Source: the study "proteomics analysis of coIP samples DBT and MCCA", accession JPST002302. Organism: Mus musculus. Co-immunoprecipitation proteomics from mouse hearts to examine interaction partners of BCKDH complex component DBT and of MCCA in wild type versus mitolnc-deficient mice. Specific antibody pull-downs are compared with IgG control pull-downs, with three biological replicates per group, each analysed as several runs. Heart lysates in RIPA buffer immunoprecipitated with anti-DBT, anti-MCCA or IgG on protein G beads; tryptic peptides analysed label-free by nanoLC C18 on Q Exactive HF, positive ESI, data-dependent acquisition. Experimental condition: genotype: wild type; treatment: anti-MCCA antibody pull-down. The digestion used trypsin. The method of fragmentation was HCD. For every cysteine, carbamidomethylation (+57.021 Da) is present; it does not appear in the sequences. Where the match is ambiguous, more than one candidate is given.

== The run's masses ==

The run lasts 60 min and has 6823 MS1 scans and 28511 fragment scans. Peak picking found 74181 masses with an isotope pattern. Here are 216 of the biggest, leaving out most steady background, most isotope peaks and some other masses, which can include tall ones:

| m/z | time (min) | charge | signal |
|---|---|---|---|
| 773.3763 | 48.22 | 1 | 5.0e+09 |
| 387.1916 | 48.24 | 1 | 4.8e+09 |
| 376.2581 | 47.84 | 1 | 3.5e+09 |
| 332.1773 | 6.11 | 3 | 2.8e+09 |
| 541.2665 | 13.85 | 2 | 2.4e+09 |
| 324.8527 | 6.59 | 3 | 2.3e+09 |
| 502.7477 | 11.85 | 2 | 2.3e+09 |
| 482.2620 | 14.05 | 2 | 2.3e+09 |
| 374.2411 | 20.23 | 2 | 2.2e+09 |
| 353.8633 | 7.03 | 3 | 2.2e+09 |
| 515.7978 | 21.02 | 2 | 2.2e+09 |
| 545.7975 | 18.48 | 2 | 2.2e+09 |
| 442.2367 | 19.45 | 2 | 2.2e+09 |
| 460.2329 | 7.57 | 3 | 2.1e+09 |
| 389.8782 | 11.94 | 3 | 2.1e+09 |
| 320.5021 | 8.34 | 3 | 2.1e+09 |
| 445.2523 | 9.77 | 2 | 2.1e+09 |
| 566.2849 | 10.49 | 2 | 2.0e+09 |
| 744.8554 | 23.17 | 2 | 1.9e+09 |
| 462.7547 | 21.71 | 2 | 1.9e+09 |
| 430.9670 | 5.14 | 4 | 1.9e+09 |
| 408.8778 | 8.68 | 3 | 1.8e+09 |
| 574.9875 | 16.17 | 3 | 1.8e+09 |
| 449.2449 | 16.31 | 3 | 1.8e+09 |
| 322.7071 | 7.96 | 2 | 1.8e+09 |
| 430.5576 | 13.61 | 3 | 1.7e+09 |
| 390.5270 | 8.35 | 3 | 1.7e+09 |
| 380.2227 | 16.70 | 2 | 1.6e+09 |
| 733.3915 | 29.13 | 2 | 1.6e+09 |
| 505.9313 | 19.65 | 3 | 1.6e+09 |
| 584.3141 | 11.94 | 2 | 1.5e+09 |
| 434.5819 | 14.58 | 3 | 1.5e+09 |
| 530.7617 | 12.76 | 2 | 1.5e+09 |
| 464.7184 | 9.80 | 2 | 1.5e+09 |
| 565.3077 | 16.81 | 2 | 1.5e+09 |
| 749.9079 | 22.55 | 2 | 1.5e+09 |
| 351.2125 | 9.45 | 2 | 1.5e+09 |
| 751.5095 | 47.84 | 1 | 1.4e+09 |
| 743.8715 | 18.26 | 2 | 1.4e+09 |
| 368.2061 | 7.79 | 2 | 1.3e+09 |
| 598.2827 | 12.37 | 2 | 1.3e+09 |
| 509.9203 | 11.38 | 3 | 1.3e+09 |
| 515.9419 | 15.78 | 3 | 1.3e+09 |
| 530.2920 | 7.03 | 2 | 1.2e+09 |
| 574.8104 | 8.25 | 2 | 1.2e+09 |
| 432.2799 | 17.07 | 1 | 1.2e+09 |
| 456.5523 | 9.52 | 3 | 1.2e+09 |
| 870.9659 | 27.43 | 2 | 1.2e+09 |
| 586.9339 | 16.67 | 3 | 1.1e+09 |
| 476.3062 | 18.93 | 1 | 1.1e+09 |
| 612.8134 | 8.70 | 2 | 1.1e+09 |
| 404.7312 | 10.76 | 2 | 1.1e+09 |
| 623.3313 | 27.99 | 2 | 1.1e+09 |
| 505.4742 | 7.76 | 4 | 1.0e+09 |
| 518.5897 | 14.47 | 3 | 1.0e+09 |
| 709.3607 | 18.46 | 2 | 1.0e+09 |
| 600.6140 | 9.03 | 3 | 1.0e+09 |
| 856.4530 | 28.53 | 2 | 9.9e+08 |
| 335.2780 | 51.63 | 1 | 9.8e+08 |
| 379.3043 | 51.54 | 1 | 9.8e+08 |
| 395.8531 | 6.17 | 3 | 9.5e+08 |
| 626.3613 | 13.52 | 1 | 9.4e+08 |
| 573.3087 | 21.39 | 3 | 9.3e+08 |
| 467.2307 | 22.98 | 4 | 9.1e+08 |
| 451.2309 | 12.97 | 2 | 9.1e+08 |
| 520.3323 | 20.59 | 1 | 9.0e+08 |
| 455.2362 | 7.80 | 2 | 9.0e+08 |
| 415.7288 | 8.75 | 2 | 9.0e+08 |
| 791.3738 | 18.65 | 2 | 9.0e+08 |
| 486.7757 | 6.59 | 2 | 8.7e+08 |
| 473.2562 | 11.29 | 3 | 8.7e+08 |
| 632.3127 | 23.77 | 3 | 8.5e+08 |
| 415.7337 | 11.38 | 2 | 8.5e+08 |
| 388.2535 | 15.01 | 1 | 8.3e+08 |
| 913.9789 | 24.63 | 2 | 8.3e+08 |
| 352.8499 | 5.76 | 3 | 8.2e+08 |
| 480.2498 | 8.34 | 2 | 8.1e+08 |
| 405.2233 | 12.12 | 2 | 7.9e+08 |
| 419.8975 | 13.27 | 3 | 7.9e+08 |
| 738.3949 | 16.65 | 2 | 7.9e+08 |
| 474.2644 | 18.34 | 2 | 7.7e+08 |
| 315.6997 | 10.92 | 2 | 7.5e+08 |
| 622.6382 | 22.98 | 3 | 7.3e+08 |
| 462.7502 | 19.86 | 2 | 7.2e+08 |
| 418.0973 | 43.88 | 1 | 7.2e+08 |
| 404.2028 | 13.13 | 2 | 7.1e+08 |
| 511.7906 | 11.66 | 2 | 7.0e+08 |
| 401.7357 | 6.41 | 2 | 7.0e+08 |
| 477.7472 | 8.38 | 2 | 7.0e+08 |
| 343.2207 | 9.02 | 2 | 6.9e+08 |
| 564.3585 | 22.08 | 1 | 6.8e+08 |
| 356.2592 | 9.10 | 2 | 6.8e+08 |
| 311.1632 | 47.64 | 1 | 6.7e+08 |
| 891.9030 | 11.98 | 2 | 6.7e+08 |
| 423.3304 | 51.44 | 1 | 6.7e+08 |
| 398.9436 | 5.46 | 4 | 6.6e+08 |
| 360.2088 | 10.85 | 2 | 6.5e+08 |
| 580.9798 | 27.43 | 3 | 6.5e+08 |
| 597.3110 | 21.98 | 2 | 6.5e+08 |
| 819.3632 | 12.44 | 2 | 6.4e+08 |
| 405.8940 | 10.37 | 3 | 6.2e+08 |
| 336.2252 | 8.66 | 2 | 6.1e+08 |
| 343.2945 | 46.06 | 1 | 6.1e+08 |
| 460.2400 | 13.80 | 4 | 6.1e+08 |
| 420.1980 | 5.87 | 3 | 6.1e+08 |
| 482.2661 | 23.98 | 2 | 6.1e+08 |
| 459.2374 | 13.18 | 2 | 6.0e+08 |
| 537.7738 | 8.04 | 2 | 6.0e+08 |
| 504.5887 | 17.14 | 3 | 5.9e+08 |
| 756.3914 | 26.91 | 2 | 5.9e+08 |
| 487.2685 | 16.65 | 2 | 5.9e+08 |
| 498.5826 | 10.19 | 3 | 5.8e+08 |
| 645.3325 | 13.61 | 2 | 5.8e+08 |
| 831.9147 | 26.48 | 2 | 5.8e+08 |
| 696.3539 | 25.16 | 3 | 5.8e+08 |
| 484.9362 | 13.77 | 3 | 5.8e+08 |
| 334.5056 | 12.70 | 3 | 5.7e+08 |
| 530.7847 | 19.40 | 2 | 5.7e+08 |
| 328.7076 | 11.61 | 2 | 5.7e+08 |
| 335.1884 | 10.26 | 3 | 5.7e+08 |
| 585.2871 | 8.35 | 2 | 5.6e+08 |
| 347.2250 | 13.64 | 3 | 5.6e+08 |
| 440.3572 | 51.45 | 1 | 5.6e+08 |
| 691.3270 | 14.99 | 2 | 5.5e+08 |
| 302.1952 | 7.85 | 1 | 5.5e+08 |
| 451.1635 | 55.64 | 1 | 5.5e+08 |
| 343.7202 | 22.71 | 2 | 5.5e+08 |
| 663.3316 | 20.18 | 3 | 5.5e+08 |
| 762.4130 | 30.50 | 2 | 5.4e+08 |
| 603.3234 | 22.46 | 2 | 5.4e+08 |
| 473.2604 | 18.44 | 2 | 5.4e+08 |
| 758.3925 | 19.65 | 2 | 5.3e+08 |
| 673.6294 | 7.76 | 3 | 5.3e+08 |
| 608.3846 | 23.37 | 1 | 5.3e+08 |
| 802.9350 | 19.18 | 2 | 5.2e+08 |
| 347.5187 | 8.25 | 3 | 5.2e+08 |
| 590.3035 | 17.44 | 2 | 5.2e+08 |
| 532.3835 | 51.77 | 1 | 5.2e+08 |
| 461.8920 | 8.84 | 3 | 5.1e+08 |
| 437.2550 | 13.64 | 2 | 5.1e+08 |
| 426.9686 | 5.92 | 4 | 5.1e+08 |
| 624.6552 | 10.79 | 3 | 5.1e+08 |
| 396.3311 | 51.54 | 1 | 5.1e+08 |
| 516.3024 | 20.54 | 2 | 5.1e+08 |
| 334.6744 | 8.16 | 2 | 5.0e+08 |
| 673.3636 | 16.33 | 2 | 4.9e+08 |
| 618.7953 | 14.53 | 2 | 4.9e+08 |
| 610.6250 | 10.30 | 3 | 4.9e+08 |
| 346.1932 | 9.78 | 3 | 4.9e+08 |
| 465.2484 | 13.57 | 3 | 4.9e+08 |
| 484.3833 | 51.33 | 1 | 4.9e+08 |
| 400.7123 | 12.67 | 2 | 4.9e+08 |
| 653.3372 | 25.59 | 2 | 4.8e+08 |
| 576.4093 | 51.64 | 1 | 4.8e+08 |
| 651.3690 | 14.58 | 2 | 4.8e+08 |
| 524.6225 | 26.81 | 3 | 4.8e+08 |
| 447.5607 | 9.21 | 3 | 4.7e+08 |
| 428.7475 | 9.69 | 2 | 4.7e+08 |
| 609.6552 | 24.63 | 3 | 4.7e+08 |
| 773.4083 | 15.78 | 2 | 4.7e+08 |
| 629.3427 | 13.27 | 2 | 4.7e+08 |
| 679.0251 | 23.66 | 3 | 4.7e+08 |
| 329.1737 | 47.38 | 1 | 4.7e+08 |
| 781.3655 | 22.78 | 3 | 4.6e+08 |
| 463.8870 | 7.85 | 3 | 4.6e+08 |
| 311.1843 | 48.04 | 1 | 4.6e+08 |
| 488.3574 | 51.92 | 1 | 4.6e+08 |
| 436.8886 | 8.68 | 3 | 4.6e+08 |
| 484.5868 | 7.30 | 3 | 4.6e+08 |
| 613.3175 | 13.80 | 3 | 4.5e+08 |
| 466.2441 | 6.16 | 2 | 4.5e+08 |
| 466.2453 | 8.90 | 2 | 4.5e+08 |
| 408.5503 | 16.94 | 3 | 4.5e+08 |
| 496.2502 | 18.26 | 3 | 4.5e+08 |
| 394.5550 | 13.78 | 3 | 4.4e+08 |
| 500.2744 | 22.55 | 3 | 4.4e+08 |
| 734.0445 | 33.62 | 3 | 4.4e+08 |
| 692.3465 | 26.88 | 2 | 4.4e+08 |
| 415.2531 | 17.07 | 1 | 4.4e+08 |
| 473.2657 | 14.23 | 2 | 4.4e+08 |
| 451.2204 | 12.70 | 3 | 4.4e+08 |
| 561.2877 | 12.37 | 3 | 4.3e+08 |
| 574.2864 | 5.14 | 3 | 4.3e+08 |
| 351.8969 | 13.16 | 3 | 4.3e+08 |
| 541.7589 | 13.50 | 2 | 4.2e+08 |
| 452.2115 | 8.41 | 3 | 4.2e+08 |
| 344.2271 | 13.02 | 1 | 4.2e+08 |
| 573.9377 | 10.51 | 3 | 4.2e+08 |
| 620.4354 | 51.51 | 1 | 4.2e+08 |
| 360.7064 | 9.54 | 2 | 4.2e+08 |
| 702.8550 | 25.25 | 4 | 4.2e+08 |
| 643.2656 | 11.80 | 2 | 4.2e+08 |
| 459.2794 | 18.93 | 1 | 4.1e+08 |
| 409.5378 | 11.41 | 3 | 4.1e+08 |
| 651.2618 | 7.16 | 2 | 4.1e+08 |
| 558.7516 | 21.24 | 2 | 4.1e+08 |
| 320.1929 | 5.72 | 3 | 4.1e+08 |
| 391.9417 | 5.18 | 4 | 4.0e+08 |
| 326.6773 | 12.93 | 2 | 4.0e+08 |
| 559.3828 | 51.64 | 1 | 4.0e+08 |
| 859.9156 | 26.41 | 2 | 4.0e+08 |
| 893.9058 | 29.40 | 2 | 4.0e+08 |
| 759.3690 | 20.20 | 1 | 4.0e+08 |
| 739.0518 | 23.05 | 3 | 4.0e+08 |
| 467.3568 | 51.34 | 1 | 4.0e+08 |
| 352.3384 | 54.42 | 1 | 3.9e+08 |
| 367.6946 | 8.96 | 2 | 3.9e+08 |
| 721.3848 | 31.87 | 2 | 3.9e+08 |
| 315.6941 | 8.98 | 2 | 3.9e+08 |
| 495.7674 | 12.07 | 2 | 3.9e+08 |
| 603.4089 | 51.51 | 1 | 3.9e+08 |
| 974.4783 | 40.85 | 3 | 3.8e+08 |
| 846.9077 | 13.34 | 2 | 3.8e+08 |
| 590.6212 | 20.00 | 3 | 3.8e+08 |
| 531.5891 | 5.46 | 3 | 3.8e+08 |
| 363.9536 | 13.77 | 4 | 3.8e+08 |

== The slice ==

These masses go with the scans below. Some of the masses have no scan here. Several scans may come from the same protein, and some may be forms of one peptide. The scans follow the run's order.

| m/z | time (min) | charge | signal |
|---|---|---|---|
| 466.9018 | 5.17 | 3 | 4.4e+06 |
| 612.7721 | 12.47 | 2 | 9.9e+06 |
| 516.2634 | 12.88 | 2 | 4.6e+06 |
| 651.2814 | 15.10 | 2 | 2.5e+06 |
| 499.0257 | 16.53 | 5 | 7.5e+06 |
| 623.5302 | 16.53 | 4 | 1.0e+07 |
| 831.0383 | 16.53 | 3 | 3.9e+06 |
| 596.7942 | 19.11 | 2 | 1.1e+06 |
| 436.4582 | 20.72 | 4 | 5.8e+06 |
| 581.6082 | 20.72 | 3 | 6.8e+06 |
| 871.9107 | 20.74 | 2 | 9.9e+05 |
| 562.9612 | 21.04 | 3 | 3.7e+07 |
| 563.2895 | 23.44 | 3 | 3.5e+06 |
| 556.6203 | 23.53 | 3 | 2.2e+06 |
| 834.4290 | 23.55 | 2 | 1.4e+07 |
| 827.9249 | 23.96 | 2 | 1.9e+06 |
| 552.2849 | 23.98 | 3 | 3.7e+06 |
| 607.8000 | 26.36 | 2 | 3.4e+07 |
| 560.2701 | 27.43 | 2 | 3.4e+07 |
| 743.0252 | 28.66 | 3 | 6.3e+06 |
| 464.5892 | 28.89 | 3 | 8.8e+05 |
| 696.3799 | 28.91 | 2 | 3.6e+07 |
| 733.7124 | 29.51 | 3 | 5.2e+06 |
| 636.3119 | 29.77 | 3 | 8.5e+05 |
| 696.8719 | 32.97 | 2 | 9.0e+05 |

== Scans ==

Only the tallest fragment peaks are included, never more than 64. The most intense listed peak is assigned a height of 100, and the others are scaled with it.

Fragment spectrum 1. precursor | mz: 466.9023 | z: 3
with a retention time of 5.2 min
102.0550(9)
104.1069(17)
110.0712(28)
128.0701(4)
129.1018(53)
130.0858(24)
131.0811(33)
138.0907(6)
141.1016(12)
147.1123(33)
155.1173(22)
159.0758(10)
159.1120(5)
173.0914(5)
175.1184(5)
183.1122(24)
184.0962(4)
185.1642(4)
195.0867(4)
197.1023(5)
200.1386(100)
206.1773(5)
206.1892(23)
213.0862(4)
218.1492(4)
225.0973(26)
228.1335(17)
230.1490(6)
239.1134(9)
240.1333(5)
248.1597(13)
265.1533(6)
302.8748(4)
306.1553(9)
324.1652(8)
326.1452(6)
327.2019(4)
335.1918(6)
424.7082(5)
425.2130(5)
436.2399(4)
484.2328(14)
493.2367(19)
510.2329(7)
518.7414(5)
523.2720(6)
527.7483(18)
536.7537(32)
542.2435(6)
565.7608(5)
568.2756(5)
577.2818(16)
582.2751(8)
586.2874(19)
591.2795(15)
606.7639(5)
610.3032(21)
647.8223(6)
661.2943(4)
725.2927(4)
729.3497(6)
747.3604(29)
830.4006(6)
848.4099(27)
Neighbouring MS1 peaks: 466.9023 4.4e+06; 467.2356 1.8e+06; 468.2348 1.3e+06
Leading candidate: NLVSHTHSSTSTK - near certain, 99%
From: Perilipin-4 (Plin4, O88492)
Marked peaks: H immonium 110.07; y1-H2O 129.10; y1-NH3 130.09; y1 147.11; int SH-CO 197.10; a2 200.14; int SH 225.10; b2 228.13; y2-H2O 230.15; int HT 239.11; y2 248.16; int VSH-H2O 306.16; int VSH 324.17; int SHT 326.15; b3 327.20; y3 335.19; y8²⁺ 424.71; int VSHT 425.21; y4 436.24; y9-H2O²⁺ 484.23; y9²⁺ 493.24; y5 523.27; y10-H2O²⁺ 527.75; y10²⁺ 536.75; y11-H2O²⁺ 577.28; y11²⁺ 586.29; y6 610.30; y7-H2O 729.35; y7 747.36; y8-H2O 830.40; y8 848.41

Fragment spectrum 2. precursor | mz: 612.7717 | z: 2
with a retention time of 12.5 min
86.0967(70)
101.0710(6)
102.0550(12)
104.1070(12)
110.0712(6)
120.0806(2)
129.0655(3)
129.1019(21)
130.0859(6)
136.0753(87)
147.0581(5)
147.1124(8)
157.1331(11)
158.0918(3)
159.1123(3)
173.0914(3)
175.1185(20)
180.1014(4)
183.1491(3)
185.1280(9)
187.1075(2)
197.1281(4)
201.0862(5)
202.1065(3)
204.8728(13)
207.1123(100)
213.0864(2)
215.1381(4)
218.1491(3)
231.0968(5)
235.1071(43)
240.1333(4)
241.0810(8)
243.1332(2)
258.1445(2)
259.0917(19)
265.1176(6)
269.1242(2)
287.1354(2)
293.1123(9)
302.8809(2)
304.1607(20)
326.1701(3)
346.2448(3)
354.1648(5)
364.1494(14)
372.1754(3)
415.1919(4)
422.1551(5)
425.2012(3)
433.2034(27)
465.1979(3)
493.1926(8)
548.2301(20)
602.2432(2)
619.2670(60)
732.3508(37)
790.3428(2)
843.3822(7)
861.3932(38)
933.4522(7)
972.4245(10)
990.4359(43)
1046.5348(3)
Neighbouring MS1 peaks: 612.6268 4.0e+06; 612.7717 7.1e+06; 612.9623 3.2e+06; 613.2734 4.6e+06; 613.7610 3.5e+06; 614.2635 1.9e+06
Leading candidate: AYEEIADEER - near certain, 99%
From: Myomesin 2 (Myom2, Q14BI5)
Marked peaks: L/I immonium 86.10; E immonium 102.06; Y immonium 136.08; int IA-CO 157.13; y1-NH3 158.09; y1 175.12; int IA 185.13; a2 207.11; int EI-CO 215.14; int EE-CO 231.10; b2 235.11; int EE-H2O 241.08; int EI 243.13; int EE 259.09; int YE-CO 265.12; y2-NH3 287.14; int YE 293.11; y2 304.16; int EEI-H2O 354.16; b3 364.15; int EEI 372.18; y3-H2O 415.19; int YEE 422.16; y3 433.20; a4 465.20; b4 493.19; y4 548.23; y5-NH3 602.24; y5 619.27; y6 732.35; y7-H2O 843.38; y7 861.39; y8-H2O 972.42; y8 990.44

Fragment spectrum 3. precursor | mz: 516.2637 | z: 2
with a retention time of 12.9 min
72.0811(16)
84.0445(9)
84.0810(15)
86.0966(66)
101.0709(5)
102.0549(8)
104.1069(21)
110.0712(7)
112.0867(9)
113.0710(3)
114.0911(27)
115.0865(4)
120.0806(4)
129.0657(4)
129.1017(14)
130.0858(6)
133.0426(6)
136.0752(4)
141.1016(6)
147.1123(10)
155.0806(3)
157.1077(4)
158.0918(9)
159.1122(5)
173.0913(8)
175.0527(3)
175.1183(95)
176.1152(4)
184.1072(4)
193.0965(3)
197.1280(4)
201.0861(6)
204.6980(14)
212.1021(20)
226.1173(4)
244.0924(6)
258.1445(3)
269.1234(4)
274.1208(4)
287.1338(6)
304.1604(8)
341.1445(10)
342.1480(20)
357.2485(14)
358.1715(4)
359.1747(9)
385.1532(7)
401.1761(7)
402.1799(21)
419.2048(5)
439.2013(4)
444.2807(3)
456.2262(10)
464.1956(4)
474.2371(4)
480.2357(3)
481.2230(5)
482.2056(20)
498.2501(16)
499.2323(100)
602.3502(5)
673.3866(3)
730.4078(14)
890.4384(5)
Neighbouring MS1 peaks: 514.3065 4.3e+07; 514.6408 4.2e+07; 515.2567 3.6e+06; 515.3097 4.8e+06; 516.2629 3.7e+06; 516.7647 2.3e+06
Leading candidate: (ac)-VCGASASPLK - likely, 75%
From: Myomesin 2 (Myom2, Q14BI5), if the peptide is right
Marked peaks: V immonium 72.08; K-NH3 immonium 84.08; L/I immonium 86.10; a1 114.09; y1-H2O 129.10; y1-NH3 130.09; C(cam) immonium 133.04; y1 147.11; a2 274.12; int GASA 287.13; y3 357.25; y4 444.28; y6 602.35; y7 673.39; y8 730.41; y9 890.44

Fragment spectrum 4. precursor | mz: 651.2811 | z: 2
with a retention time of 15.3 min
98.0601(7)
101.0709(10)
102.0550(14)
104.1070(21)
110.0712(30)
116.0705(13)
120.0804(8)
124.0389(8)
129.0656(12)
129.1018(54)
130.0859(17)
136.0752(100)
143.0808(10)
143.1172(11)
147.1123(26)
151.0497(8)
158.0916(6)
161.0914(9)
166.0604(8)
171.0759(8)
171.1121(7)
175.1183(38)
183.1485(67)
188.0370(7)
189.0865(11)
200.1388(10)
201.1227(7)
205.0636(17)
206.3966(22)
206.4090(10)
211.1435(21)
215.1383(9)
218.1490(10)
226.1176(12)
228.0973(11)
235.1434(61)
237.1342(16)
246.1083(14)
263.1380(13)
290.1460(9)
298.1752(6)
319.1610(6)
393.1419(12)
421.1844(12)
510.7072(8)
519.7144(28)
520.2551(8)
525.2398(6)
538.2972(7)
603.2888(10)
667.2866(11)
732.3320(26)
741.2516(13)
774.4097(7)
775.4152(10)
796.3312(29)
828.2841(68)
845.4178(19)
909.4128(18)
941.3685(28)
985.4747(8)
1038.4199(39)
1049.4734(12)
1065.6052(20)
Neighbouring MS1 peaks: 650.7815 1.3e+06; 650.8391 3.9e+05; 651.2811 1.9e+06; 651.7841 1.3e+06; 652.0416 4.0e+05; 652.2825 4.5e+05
Leading candidate: STGM(ox)IEM(ox)VMDR - near certain, 99%
From: Myomesin 2 (Myom2, Q14BI5)
Marked peaks: E immonium 102.06; y1-NH3 158.09; a2 161.09; b2-H2O 171.08; y1 175.12; b2 189.09; b3-H2O 228.10; b3 246.11; y2 290.15; b4 393.14; y3 421.18; y4 520.26; y5-CH4SO 603.29; y5 667.29; y6-CH4SO 732.33; y6 796.33; y7-CH4SO 845.42; y7 909.41; y9-CH4SO 1049.47

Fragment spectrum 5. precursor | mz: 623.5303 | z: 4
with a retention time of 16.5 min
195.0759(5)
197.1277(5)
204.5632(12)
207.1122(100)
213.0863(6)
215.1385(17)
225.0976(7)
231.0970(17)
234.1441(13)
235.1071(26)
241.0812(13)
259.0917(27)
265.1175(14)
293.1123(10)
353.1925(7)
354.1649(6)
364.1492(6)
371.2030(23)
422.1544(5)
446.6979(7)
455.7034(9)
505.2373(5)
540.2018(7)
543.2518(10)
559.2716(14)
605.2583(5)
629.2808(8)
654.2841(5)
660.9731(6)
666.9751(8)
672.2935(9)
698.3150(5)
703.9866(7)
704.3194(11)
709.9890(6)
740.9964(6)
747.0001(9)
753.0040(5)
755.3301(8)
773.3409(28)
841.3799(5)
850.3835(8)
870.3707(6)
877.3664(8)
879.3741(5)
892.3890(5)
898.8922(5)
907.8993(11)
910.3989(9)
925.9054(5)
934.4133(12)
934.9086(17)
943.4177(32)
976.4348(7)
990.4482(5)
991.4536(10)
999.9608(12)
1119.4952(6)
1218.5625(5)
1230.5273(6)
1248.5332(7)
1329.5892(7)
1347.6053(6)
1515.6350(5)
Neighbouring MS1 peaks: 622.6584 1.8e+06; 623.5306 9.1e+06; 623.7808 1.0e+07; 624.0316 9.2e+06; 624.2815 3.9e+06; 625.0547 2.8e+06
Leading candidate: AYEEIADEERFEVHTEGDHSK - near certain, 99%
From: Myomesin 2 (Myom2, Q14BI5)
Marked peaks: a2 207.11; int TE-H2O 213.09; int HS 225.10; int TE 231.10; y2 234.14; b2 235.11; int EE-H2O 241.08; int EE 259.09; int YE-CO 265.12; int YE 293.11; y3-H2O 353.19; b3 364.15; y3 371.20; int YEE 422.15; y8-H2O²⁺ 446.70; y8²⁺ 455.70; y9²⁺ 505.24; y5 543.25; y16³⁺ 629.28; y6-H2O 654.28; y17³⁺ 666.98; y6 672.29; y18³⁺ 709.99; y19³⁺ 753.00; y7-H2O 755.33; y7 773.34; y14-H2O²⁺ 841.38; y14²⁺ 850.38; y8-H2O 892.39; y15-H2O²⁺ 898.89; y15²⁺ 907.90; y8 910.40; y16-H2O²⁺ 934.41; y16-NH3²⁺ 934.91; y16²⁺ 943.42; y9-H2O 991.45; y17²⁺ 999.96

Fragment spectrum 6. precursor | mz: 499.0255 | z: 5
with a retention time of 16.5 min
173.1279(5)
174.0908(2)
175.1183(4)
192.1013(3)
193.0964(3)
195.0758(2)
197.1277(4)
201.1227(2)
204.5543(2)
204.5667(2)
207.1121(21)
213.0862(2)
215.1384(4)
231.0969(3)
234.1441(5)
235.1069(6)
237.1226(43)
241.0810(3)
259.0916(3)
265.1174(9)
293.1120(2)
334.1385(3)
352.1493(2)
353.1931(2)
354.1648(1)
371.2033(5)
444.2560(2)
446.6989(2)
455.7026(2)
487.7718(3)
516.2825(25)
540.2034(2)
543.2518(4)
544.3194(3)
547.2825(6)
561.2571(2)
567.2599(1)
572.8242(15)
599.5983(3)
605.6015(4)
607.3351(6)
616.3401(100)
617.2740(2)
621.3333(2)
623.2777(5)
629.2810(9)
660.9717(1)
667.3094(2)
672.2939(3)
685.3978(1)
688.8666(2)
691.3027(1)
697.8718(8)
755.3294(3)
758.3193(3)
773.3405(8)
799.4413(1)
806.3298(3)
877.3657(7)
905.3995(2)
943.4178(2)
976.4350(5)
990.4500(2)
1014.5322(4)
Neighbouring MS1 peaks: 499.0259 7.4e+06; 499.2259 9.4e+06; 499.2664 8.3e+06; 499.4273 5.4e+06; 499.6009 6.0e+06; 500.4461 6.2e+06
The same neutral mass as scan 5, at another charge and at about the same time. The peaks in common include scan 5's y2, y3, y5, y6, y7, y8²⁺, y16²⁺ and y16³⁺.
Leading candidate: AYEEIADEERFEVHTEGDHSK - near certain, 99%
From: Myomesin 2 (Myom2, Q14BI5)
Marked peaks: a2 207.11; y2 234.14; b2 235.11; y3-H2O 353.19; y3 371.20; y8-H2O²⁺ 446.70; y8²⁺ 455.70; y5 543.25; y14³⁺ 567.26; y15³⁺ 605.60; y16³⁺ 629.28; y6 672.29; y7-H2O 755.33; y7 773.34; y16²⁺ 943.42

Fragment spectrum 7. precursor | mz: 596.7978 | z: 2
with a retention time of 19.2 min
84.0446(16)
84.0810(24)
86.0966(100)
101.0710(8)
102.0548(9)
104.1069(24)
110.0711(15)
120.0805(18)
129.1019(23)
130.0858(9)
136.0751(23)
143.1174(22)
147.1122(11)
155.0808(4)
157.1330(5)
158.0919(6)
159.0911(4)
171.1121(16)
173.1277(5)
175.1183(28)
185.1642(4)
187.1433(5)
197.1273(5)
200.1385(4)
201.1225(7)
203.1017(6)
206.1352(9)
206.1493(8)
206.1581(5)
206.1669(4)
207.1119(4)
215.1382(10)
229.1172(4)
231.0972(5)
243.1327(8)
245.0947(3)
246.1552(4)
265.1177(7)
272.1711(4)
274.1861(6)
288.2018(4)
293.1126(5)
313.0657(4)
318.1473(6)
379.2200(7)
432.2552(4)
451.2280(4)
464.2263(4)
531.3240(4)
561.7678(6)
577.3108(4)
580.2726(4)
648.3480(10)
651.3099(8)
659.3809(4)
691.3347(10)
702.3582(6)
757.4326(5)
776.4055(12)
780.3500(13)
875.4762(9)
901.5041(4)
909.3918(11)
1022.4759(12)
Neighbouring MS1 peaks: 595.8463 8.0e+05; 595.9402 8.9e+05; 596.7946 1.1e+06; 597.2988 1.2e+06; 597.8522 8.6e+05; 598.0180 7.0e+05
Leading candidate: AVLEEAEFQ(deam)R - near certain, 98%
From: Myomesin 2 (Myom2, Q14BI5)
Marked peaks: E-H2O immonium 84.04; L/I immonium 86.10; E immonium 102.05; F immonium 120.08; a2 143.12; y1-NH3 158.09; b2 171.11; y1 175.12; y3 451.23; y4 580.27; y5 651.31; y6 780.35; y7 909.39; y8 1022.48

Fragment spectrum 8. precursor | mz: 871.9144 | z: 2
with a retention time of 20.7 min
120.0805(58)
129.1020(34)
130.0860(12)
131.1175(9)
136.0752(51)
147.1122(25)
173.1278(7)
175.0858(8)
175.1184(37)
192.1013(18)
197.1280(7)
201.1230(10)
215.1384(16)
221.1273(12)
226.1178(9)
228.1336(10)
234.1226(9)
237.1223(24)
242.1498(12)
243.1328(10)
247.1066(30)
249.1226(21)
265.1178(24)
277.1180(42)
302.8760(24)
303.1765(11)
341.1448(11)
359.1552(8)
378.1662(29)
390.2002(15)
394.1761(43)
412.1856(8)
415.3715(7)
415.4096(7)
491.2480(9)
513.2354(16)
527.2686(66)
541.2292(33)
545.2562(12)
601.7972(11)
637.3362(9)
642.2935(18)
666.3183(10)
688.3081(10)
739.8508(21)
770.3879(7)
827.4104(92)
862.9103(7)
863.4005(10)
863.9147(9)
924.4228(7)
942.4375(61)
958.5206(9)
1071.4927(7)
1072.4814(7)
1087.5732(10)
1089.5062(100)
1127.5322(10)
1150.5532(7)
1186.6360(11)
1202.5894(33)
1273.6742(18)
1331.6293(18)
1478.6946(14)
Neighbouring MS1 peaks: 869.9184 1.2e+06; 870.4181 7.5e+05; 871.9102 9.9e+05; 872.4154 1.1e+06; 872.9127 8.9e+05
Leading candidate: YTFEIFDGKDSHQR - very likely, 90%
From: Myomesin 2 (Myom2, Q14BI5)
Marked peaks: F immonium 120.08; Y immonium 136.08; y1 175.12; int EI-CO 215.14; int TF-CO 221.13; a2 237.12; int EI 243.13; b2-H2O 247.11; int TF 249.12; b2 265.12; int FE 277.12; y2 303.18; int TFE 378.17; int FEI 390.20; b3-H2O 394.18; b3 412.19; int TFEI 491.25; a4 513.24; y4 527.27; b4 541.23; y9²⁺ 545.26; y10²⁺ 601.80; y5 642.29; y11²⁺ 666.32; y12²⁺ 739.85; y6 770.39; y7 827.41; p-H2O²⁺ 862.91; p-NH3²⁺ 863.40; y8-H2O 924.42; y8 942.44; y9-H2O 1071.49; y9-NH3 1072.48; y9 1089.51; y10 1202.59; y11 1331.63; y12 1478.69

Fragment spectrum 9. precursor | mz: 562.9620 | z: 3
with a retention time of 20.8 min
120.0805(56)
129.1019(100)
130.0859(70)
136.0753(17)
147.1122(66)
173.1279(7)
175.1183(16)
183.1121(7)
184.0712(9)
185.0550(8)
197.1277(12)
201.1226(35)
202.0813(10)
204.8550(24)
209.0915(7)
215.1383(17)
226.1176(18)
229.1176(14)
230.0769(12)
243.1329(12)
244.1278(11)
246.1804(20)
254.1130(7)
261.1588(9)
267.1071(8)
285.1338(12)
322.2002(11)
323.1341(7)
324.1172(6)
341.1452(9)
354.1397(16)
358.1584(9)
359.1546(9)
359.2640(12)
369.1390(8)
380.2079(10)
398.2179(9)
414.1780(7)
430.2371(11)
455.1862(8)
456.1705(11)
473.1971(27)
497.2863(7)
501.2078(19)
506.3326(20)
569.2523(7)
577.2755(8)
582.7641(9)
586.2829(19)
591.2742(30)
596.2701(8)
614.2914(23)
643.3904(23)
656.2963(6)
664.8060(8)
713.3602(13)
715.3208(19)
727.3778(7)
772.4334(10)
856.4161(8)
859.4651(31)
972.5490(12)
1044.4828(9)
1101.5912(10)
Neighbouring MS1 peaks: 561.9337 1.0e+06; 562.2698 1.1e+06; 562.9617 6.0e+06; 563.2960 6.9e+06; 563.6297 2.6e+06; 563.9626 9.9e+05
Leading candidate: NDKDIELSEHFLVK - near certain, 99%
From: Myomesin 2 (Myom2, Q14BI5)
Marked peaks: F immonium 120.08; y1-H2O 129.10; y1-NH3 130.09; y1 147.11; int LS-CO 173.13; int LS-H2O 183.11; int LS 201.12; a2 202.08; int IE-CO 215.14; int DI 229.12; b2 230.08; int IE 243.13; int DK 244.13; y2 246.18; int FL 261.16; int EH 267.11; b5-NH3²⁺ 285.13; y5²⁺ 322.20; b3-NH3 341.15; int SEH 354.14; int DIE 358.16; int DKD 359.15; y3 359.26; int HFL 398.22; int EHF 414.18; y7²⁺ 430.24; b4-H2O 455.19; b4-NH3 456.17; b4 473.20; int HFLV 497.29; int SEHF 501.21; y4 506.33; b5-NH3 569.25; b10-NH3²⁺ 582.76; b5 586.28; b10²⁺ 591.27; y5 643.39; b11-NH3²⁺ 656.30; b11²⁺ 664.81; b6 715.32; y6 772.43; y7 859.47; y8 972.55; b9 1044.48; y9 1101.59

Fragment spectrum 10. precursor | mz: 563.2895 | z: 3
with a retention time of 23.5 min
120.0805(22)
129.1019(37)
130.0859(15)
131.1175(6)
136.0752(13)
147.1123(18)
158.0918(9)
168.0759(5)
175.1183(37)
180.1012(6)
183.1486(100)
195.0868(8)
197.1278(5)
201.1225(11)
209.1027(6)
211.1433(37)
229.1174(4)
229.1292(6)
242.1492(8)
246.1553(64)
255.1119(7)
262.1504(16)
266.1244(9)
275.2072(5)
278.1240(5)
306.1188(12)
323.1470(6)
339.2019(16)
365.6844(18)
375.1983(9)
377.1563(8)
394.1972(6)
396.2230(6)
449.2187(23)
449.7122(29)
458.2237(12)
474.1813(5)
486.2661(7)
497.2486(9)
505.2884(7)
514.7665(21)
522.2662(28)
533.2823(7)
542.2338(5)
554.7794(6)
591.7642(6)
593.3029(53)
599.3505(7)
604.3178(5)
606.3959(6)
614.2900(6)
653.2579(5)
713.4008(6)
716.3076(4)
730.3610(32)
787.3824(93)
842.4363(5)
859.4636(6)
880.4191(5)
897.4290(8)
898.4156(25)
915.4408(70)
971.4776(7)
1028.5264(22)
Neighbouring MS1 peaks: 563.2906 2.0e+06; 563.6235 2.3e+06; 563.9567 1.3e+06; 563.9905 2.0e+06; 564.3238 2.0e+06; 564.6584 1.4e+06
Relative to scan 9, the neutral mass is about 0.98 Da heavier. Recurring here: that scan's y1 and y7. Moved by the same mass, divided by the ion's charge: that scan's b4 to 474.18, b6 to 716.31, b10²⁺ to 591.76.
Leading candidate: N(deam)DKDIELSEHFLVK - likely, 75%
From: Myomesin 2 (Myom2, Q14BI5), if the peptide is right
Marked peaks: F immonium 120.08; y1-H2O 129.10; y1-NH3 130.09; y1 147.11; b8-H2O²⁺ 449.71; b4 474.18; b10²⁺ 591.76; b6 716.31; y7-NH3 842.44; y7 859.46; b8-H2O 898.42

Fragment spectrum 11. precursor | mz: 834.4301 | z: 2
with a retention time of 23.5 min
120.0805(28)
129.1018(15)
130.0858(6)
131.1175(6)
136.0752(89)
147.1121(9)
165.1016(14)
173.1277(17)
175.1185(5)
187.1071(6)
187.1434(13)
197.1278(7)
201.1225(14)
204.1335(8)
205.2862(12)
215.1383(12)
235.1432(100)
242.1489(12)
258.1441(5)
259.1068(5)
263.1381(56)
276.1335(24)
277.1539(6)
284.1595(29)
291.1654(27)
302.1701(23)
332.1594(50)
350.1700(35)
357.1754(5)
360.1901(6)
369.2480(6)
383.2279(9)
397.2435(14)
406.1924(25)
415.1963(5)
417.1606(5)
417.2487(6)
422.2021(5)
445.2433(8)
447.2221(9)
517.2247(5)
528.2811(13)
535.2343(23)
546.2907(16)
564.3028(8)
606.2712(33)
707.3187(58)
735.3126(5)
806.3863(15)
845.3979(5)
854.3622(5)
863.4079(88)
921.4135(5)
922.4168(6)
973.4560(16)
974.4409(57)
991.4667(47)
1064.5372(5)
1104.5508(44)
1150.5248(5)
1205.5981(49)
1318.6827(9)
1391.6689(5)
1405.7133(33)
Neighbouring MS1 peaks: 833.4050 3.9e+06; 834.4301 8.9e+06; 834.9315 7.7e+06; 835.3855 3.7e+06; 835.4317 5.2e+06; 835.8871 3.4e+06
Leading candidate: YVSLTIQGVTAEDSGK - near certain, 99%
From: Myomesin 2 (Myom2, Q14BI5)
Marked peaks: y1-H2O 129.10; y1-NH3 130.09; Y immonium 136.08; y1 147.11; int SL-CO 173.13; y2-NH3 187.11; int LT-CO 187.14; int LT-H2O 197.13; int SL 201.12; y2 204.13; int LT 215.14; a2 235.14; int IQ 242.15; int GVT 258.14; b2 263.14; int SLT-H2O 284.16; y3 291.17; int SLT 302.17; b3-H2O 332.16; b3 350.17; y4 406.19; int TAED 417.16; b4-H2O 445.24; y5-H2O 517.22; y5 535.23; b5-H2O 546.29; b5 564.30; y6 606.27; y7 707.32; y8 806.39; y9-H2O 845.40; y9 863.41; y10-H2O 973.46; y10-NH3 974.44; y10 991.47; y11 1104.55; y12 1205.60; y13 1318.68; y14 1405.71

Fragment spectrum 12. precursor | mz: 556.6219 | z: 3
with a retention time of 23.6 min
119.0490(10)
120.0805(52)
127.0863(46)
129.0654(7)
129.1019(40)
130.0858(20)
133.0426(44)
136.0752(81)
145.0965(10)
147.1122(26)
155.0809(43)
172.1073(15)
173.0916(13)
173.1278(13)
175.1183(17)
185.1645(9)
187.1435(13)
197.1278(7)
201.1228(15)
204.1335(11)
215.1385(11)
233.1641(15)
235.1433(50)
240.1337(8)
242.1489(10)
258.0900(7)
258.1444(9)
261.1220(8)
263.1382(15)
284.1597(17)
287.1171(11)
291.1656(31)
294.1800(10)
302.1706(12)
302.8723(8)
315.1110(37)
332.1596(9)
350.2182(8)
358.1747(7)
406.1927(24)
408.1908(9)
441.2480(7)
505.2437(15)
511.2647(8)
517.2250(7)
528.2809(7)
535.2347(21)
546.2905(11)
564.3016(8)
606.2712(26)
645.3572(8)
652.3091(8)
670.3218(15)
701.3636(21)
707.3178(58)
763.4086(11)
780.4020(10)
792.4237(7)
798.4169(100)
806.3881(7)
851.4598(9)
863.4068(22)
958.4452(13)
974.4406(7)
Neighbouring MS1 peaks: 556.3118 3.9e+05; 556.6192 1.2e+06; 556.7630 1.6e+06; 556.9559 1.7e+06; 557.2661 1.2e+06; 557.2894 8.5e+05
Same neutral mass as scan 11, in a different charge state and at about the same time. Shared peaks include that scan's y2, y3, y4, y5, y6, y7, y8 and y9.
Leading candidate: YVSLTIQGVTAEDSGK - near certain, 99%
From: Myomesin 2 (Myom2, Q14BI5)
Marked peaks: y1-H2O 129.10; y1-NH3 130.09; Y immonium 136.08; y1 147.11; y2 204.13; a2 235.14; int GVT-H2O 240.13; int GVT 258.14; b2 263.14; int SLT-H2O 284.16; y3 291.17; int SLT 302.17; b3-H2O 332.16; y4 406.19; y5-H2O 517.23; y5 535.23; b5-H2O 546.29; b5 564.30; y6 606.27; y7 707.32; y8 806.39; y9 863.41; y10-NH3 974.44

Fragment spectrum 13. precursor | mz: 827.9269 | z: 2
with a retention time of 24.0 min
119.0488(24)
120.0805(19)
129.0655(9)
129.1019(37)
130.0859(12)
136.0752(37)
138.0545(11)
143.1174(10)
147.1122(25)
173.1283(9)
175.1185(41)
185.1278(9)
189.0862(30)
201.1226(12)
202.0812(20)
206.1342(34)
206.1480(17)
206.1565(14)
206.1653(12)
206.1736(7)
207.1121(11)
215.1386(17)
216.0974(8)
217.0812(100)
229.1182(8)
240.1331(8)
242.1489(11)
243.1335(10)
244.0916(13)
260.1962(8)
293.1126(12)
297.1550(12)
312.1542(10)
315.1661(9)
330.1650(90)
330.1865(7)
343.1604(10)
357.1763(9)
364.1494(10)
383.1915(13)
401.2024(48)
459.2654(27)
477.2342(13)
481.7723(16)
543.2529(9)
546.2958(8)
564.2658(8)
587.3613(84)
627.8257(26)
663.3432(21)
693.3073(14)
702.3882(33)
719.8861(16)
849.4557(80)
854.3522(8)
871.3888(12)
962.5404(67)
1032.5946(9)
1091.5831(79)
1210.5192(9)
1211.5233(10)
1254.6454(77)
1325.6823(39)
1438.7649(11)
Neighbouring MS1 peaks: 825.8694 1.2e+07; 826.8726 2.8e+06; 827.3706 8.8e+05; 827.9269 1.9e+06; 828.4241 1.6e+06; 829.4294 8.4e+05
Leading candidate: SELAYEIFDKGQVR - near certain, 99%
From: Myomesin 2 (Myom2, Q14BI5)
Marked peaks: F immonium 120.08; Y immonium 136.08; y1 175.12; int LA 185.13; a2 189.09; int EL-CO 215.14; b2 217.08; int EL 243.13; int YE 293.11; b3-H2O 312.15; b3 330.17; int AYE 364.15; b4-H2O 383.19; b4 401.20; y4 459.27; int ELAY 477.23; y8²⁺ 481.77; y9²⁺ 546.30; b5 564.27; y5 587.36; y10²⁺ 627.83; y11²⁺ 663.34; b6 693.31; y6 702.39; y12²⁺ 719.89; y7 849.46; y8 962.54; y9 1091.58; y10 1254.65; y11 1325.68; y12 1438.76

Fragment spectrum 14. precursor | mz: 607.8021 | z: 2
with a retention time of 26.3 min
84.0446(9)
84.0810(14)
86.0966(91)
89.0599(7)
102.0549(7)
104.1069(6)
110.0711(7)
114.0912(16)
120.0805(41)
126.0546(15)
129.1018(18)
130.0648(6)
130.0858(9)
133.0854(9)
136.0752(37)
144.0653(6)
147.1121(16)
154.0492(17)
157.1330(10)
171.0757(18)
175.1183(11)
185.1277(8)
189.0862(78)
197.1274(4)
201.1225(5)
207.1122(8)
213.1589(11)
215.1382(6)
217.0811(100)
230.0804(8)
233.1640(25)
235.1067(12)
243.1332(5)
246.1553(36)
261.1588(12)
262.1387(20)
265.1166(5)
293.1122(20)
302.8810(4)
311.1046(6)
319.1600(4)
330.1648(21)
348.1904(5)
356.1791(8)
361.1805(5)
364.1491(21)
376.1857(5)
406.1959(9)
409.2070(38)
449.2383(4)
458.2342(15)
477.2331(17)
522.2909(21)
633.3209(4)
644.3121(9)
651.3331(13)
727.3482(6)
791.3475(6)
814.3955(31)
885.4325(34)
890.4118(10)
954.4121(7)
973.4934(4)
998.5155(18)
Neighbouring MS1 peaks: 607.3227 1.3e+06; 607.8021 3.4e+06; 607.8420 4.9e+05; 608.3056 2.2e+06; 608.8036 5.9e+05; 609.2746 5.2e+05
Compared with scan 13, the neutral mass is about 440.25 Da lighter. The peaks in common include scan 13's b2 and b3. Moved by the same mass: scan 13's y5 to 147.11 (y1 here), y6 to 262.14 (y2 here), y7 to 409.21 (y3 here), y8 to 522.29 (y4 here), y9 to 651.33 (y5 here).
Leading candidate: SELAYEIFDK - near certain, 99%
From: Myomesin 2 (Myom2, Q14BI5)
Marked peaks: E-H2O immonium 84.04; K-NH3 immonium 84.08; L/I immonium 86.10; E immonium 102.05; F immonium 120.08; y1-H2O 129.10; y1-NH3 130.09; Y immonium 136.08; y1 147.11; int LA-CO 157.13; int LA 185.13; a2 189.09; int AY-CO 207.11; int EL-CO 215.14; b2 217.08; int IF-CO 233.16; int AY 235.11; int EL 243.13; int IF 261.16; y2 262.14; int YE-CO 265.12; int YE 293.11; b3 330.16; int LAY 348.19; int AYE 364.15; int IFD 376.19; int YEI 406.20; y3 409.21; int ELAY 477.23; y4 522.29; y5-H2O 633.32; y5 651.33; y6 814.40; y7 885.43; y8 998.52

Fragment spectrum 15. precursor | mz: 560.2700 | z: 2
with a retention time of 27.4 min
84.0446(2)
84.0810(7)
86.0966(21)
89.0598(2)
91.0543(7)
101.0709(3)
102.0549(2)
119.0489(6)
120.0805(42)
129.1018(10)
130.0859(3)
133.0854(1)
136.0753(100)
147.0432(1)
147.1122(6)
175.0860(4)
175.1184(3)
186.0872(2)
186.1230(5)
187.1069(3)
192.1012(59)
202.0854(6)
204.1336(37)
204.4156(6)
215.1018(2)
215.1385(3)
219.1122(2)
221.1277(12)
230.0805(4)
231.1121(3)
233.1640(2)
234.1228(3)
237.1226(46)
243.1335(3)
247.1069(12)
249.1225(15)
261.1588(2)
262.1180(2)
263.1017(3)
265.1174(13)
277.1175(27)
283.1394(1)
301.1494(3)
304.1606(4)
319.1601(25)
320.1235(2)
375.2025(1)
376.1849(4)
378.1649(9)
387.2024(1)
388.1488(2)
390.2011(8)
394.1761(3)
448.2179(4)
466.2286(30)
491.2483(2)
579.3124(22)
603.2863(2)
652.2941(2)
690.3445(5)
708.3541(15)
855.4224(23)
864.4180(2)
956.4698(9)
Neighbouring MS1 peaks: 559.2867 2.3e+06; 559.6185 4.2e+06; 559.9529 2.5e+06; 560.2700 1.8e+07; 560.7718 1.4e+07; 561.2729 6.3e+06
Relative to scan 8, the neutral mass is about 623.29 Da lighter. Recurring here: scan 8's b2. Moved by the same mass: that scan's y9 to 466.23 (y4 here), y10 to 579.31 (y5 here), y11 to 708.35 (y6 here), y12 to 855.42 (y7 here).
Leading candidate: YTFEIFDGK - near certain, 99%
From: Myomesin 2 (Myom2, Q14BI5)
Marked peaks: E-H2O immonium 84.04; K-NH3 immonium 84.08; L/I immonium 86.10; E immonium 102.05; F immonium 120.08; y1-H2O 129.10; y1-NH3 130.09; Y immonium 136.08; y1 147.11; y2-H2O 186.12; y2-NH3 187.11; y2 204.13; int EI-CO 215.14; int TF-CO 221.13; int TF-H2O 231.11; int IF-CO 233.16; a2 237.12; int EI 243.13; b2-H2O 247.11; int TF 249.12; int IF 261.16; int FD 263.10; b2 265.12; int FE 277.12; y3-H2O 301.15; y3 319.16; int FDG 320.12; int IFD 376.18; int TFE 378.16; int FEI 390.20; b3-H2O 394.18; y4-H2O 448.22; y4 466.23; int TFEI 491.25; y5 579.31; y6-H2O 690.34; y6 708.35; y7 855.42; y8 956.47

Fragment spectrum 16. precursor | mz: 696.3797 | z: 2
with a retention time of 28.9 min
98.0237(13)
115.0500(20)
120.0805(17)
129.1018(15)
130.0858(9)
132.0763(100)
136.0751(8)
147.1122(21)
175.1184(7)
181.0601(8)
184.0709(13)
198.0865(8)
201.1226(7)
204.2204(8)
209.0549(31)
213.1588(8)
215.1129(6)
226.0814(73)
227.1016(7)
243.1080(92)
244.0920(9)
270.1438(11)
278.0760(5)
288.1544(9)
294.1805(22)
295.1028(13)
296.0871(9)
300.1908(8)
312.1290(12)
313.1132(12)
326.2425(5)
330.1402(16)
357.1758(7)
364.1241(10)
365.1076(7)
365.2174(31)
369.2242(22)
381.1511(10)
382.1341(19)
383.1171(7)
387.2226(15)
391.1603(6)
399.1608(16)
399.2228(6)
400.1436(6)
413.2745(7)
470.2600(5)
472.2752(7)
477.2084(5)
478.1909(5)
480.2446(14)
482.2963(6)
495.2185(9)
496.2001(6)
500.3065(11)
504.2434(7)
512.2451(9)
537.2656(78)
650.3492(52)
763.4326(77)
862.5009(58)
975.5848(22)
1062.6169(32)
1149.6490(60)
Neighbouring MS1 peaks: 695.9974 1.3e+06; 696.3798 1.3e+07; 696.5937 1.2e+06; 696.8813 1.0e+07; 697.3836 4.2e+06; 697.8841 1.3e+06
Leading candidate: NQSSLVLIGDAFK - near certain, 99%
From: Myomesin 2 (Myom2, Q14BI5)
Marked peaks: F immonium 120.08; y1-H2O 129.10; y1-NH3 130.09; y1 147.11; int SL 201.12; int LV 213.16; a2 215.11; b2-NH3 226.08; b2 243.11; int GDA 244.09; int SSL-H2O 270.14; int SSL 288.15; y2 294.18; int SLV 300.19; b3-H2O 312.13; b3-NH3 313.11; int LVL 326.24; b3 330.14; int IGDA 357.18; y3 365.22; int SSLV 387.22; int GDAF 391.16; b4-H2O 399.16; int LIGD 399.22; b4-NH3 400.14; int SLVL 413.27; y4 480.24; b5-H2O 512.25; y5 537.27; y6 650.35; y7 763.43; y8 862.50; y9 975.58; y10 1062.62; y11 1149.65

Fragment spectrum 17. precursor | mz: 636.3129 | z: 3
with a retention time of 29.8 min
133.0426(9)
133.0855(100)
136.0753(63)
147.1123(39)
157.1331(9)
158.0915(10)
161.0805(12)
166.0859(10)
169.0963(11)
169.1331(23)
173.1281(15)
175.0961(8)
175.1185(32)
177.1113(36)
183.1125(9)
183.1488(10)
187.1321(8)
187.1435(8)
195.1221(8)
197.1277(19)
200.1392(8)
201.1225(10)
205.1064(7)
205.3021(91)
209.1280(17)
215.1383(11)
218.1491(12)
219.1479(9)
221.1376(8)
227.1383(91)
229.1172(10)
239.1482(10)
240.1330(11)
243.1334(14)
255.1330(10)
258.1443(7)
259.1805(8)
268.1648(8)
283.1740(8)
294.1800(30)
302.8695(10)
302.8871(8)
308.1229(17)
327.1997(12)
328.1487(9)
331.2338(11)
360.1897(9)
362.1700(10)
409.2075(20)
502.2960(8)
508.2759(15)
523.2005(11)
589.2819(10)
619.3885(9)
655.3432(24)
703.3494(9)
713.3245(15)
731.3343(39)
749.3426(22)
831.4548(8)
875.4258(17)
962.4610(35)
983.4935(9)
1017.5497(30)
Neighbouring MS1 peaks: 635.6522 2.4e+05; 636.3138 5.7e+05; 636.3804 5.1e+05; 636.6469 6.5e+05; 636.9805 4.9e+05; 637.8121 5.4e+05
Leading candidate: APVYSGSSPVSGYFVDFK - near certain, 99%
From: Myomesin 2 (Myom2, Q14BI5)
Marked peaks: Y immonium 136.08; y1 147.11; b2 169.10; y3²⁺ 205.11; b3 268.16; y2 294.18; int YSG 308.12; int PVY 360.19; int FVD 362.17; y3 409.21; y4 508.28; y5 655.34; b8-H2O 731.33; b8 749.34; y7 875.43; y8 962.46

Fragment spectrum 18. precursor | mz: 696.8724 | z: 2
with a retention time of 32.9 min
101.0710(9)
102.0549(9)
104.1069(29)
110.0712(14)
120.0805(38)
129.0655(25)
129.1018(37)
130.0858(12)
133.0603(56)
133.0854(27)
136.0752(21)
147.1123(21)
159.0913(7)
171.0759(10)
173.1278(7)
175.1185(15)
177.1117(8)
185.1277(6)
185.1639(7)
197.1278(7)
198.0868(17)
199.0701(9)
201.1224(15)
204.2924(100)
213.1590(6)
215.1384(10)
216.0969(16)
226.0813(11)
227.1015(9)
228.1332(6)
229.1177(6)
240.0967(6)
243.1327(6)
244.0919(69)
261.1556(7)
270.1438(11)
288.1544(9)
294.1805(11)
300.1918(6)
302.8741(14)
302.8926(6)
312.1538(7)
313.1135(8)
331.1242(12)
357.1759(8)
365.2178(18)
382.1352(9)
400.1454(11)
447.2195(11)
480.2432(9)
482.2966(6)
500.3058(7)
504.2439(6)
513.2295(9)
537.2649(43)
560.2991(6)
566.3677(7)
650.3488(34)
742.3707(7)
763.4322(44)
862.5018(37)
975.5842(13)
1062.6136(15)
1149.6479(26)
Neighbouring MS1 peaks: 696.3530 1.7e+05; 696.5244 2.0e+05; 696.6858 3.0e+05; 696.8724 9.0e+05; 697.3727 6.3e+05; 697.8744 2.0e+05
Relative to scan 16, the neutral mass is about 0.99 Da heavier. Recurring here: that scan's y4, y5, y6, y7, y8, y9, y10 and y11. Shifted by that mass: that scan's b2 to 244.09, b3 to 331.12.
Leading candidate: N(deam)QSSLVLIGDAFK - toss-up, 55% or NQ(deam)SSLVLIGDAFK - toss-up, 45%
These differ only in where the modification sits.
From: Myomesin 2 (Myom2, Q14BI5)
Marked peaks under the best match: Q immonium 101.07; F immonium 120.08; y1-H2O 129.10; y1-NH3 130.09; y1 147.11; int SL-CO 173.13; int LV-CO 185.16; int SL 201.12; int LV 213.16; a2 216.10; b2-H2O 226.08; b2 244.09; int SSL-H2O 270.14; int SSL 288.15; y2 294.18; int SLV 300.19; b3-H2O 313.11; b3 331.12; int IGDA 357.18; y3 365.22; b4-H2O 400.15; y4 480.24; b5-H2O 513.23; y5 537.26; y6 650.35; y7 763.43; y8 862.50; y9 975.58; y10 1062.61; y11 1149.65

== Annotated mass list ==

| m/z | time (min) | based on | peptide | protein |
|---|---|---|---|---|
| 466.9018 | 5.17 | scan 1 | NLVSHTHSSTSTK | Plin4 |
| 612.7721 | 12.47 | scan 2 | AYEEIADEER | Myom2 |
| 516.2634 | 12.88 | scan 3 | (ac)-VCGASASPLK (uncertain) | Myom2, if the peptide is right |
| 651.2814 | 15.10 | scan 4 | STGM(ox)IEM(ox)VMDR | Myom2 |
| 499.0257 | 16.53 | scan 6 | AYEEIADEERFEVHTEGDHSK | Myom2 |
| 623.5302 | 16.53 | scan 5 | AYEEIADEERFEVHTEGDHSK | Myom2 |
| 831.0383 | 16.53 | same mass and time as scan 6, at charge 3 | AYEEIADEERFEVHTEGDHSK | Myom2 |
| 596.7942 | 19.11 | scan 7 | AVLEEAEFQ(deam)R | Myom2 |
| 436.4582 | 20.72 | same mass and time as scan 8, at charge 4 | YTFEIFDGKDSHQR | Myom2 |
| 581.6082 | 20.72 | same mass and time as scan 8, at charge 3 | YTFEIFDGKDSHQR | Myom2 |
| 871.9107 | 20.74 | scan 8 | YTFEIFDGKDSHQR | Myom2 |
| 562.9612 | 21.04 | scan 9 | NDKDIELSEHFLVK | Myom2 |
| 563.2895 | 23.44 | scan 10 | N(deam)DKDIELSEHFLVK (uncertain) | Myom2, if the peptide is right |
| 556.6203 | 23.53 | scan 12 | YVSLTIQGVTAEDSGK | Myom2 |
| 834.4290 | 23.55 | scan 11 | YVSLTIQGVTAEDSGK | Myom2 |
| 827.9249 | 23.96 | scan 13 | SELAYEIFDKGQVR | Myom2 |
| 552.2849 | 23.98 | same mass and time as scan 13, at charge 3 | SELAYEIFDKGQVR | Myom2 |
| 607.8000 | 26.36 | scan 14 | SELAYEIFDK | Myom2 |
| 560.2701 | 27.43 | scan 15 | YTFEIFDGK | Myom2 |
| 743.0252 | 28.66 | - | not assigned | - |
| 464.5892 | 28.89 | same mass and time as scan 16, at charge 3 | NQSSLVLIGDAFK | Myom2 |
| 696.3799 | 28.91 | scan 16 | NQSSLVLIGDAFK | Myom2 |
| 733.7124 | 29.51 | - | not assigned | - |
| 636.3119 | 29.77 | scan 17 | APVYSGSSPVSGYFVDFK | Myom2 |
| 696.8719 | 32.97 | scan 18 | N(deam)QSSLVLIGDAFK (site uncertain) | Myom2 |

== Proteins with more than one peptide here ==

- Scans 2, 4, 5, 6, 7, 8, 9, 11, 12, 13, 14, 15, 16, 17 and 18: 12 peptides of Myomesin 2 (Myom2, Q14BI5). These scans cover residues 835-852, 946-966, 1020-1033, 1069-1079, 1099-1121, 1301-1314, 1381-1394 and 1400-1415 of its 1463 residues. Scans 3 and 10 may belong here too.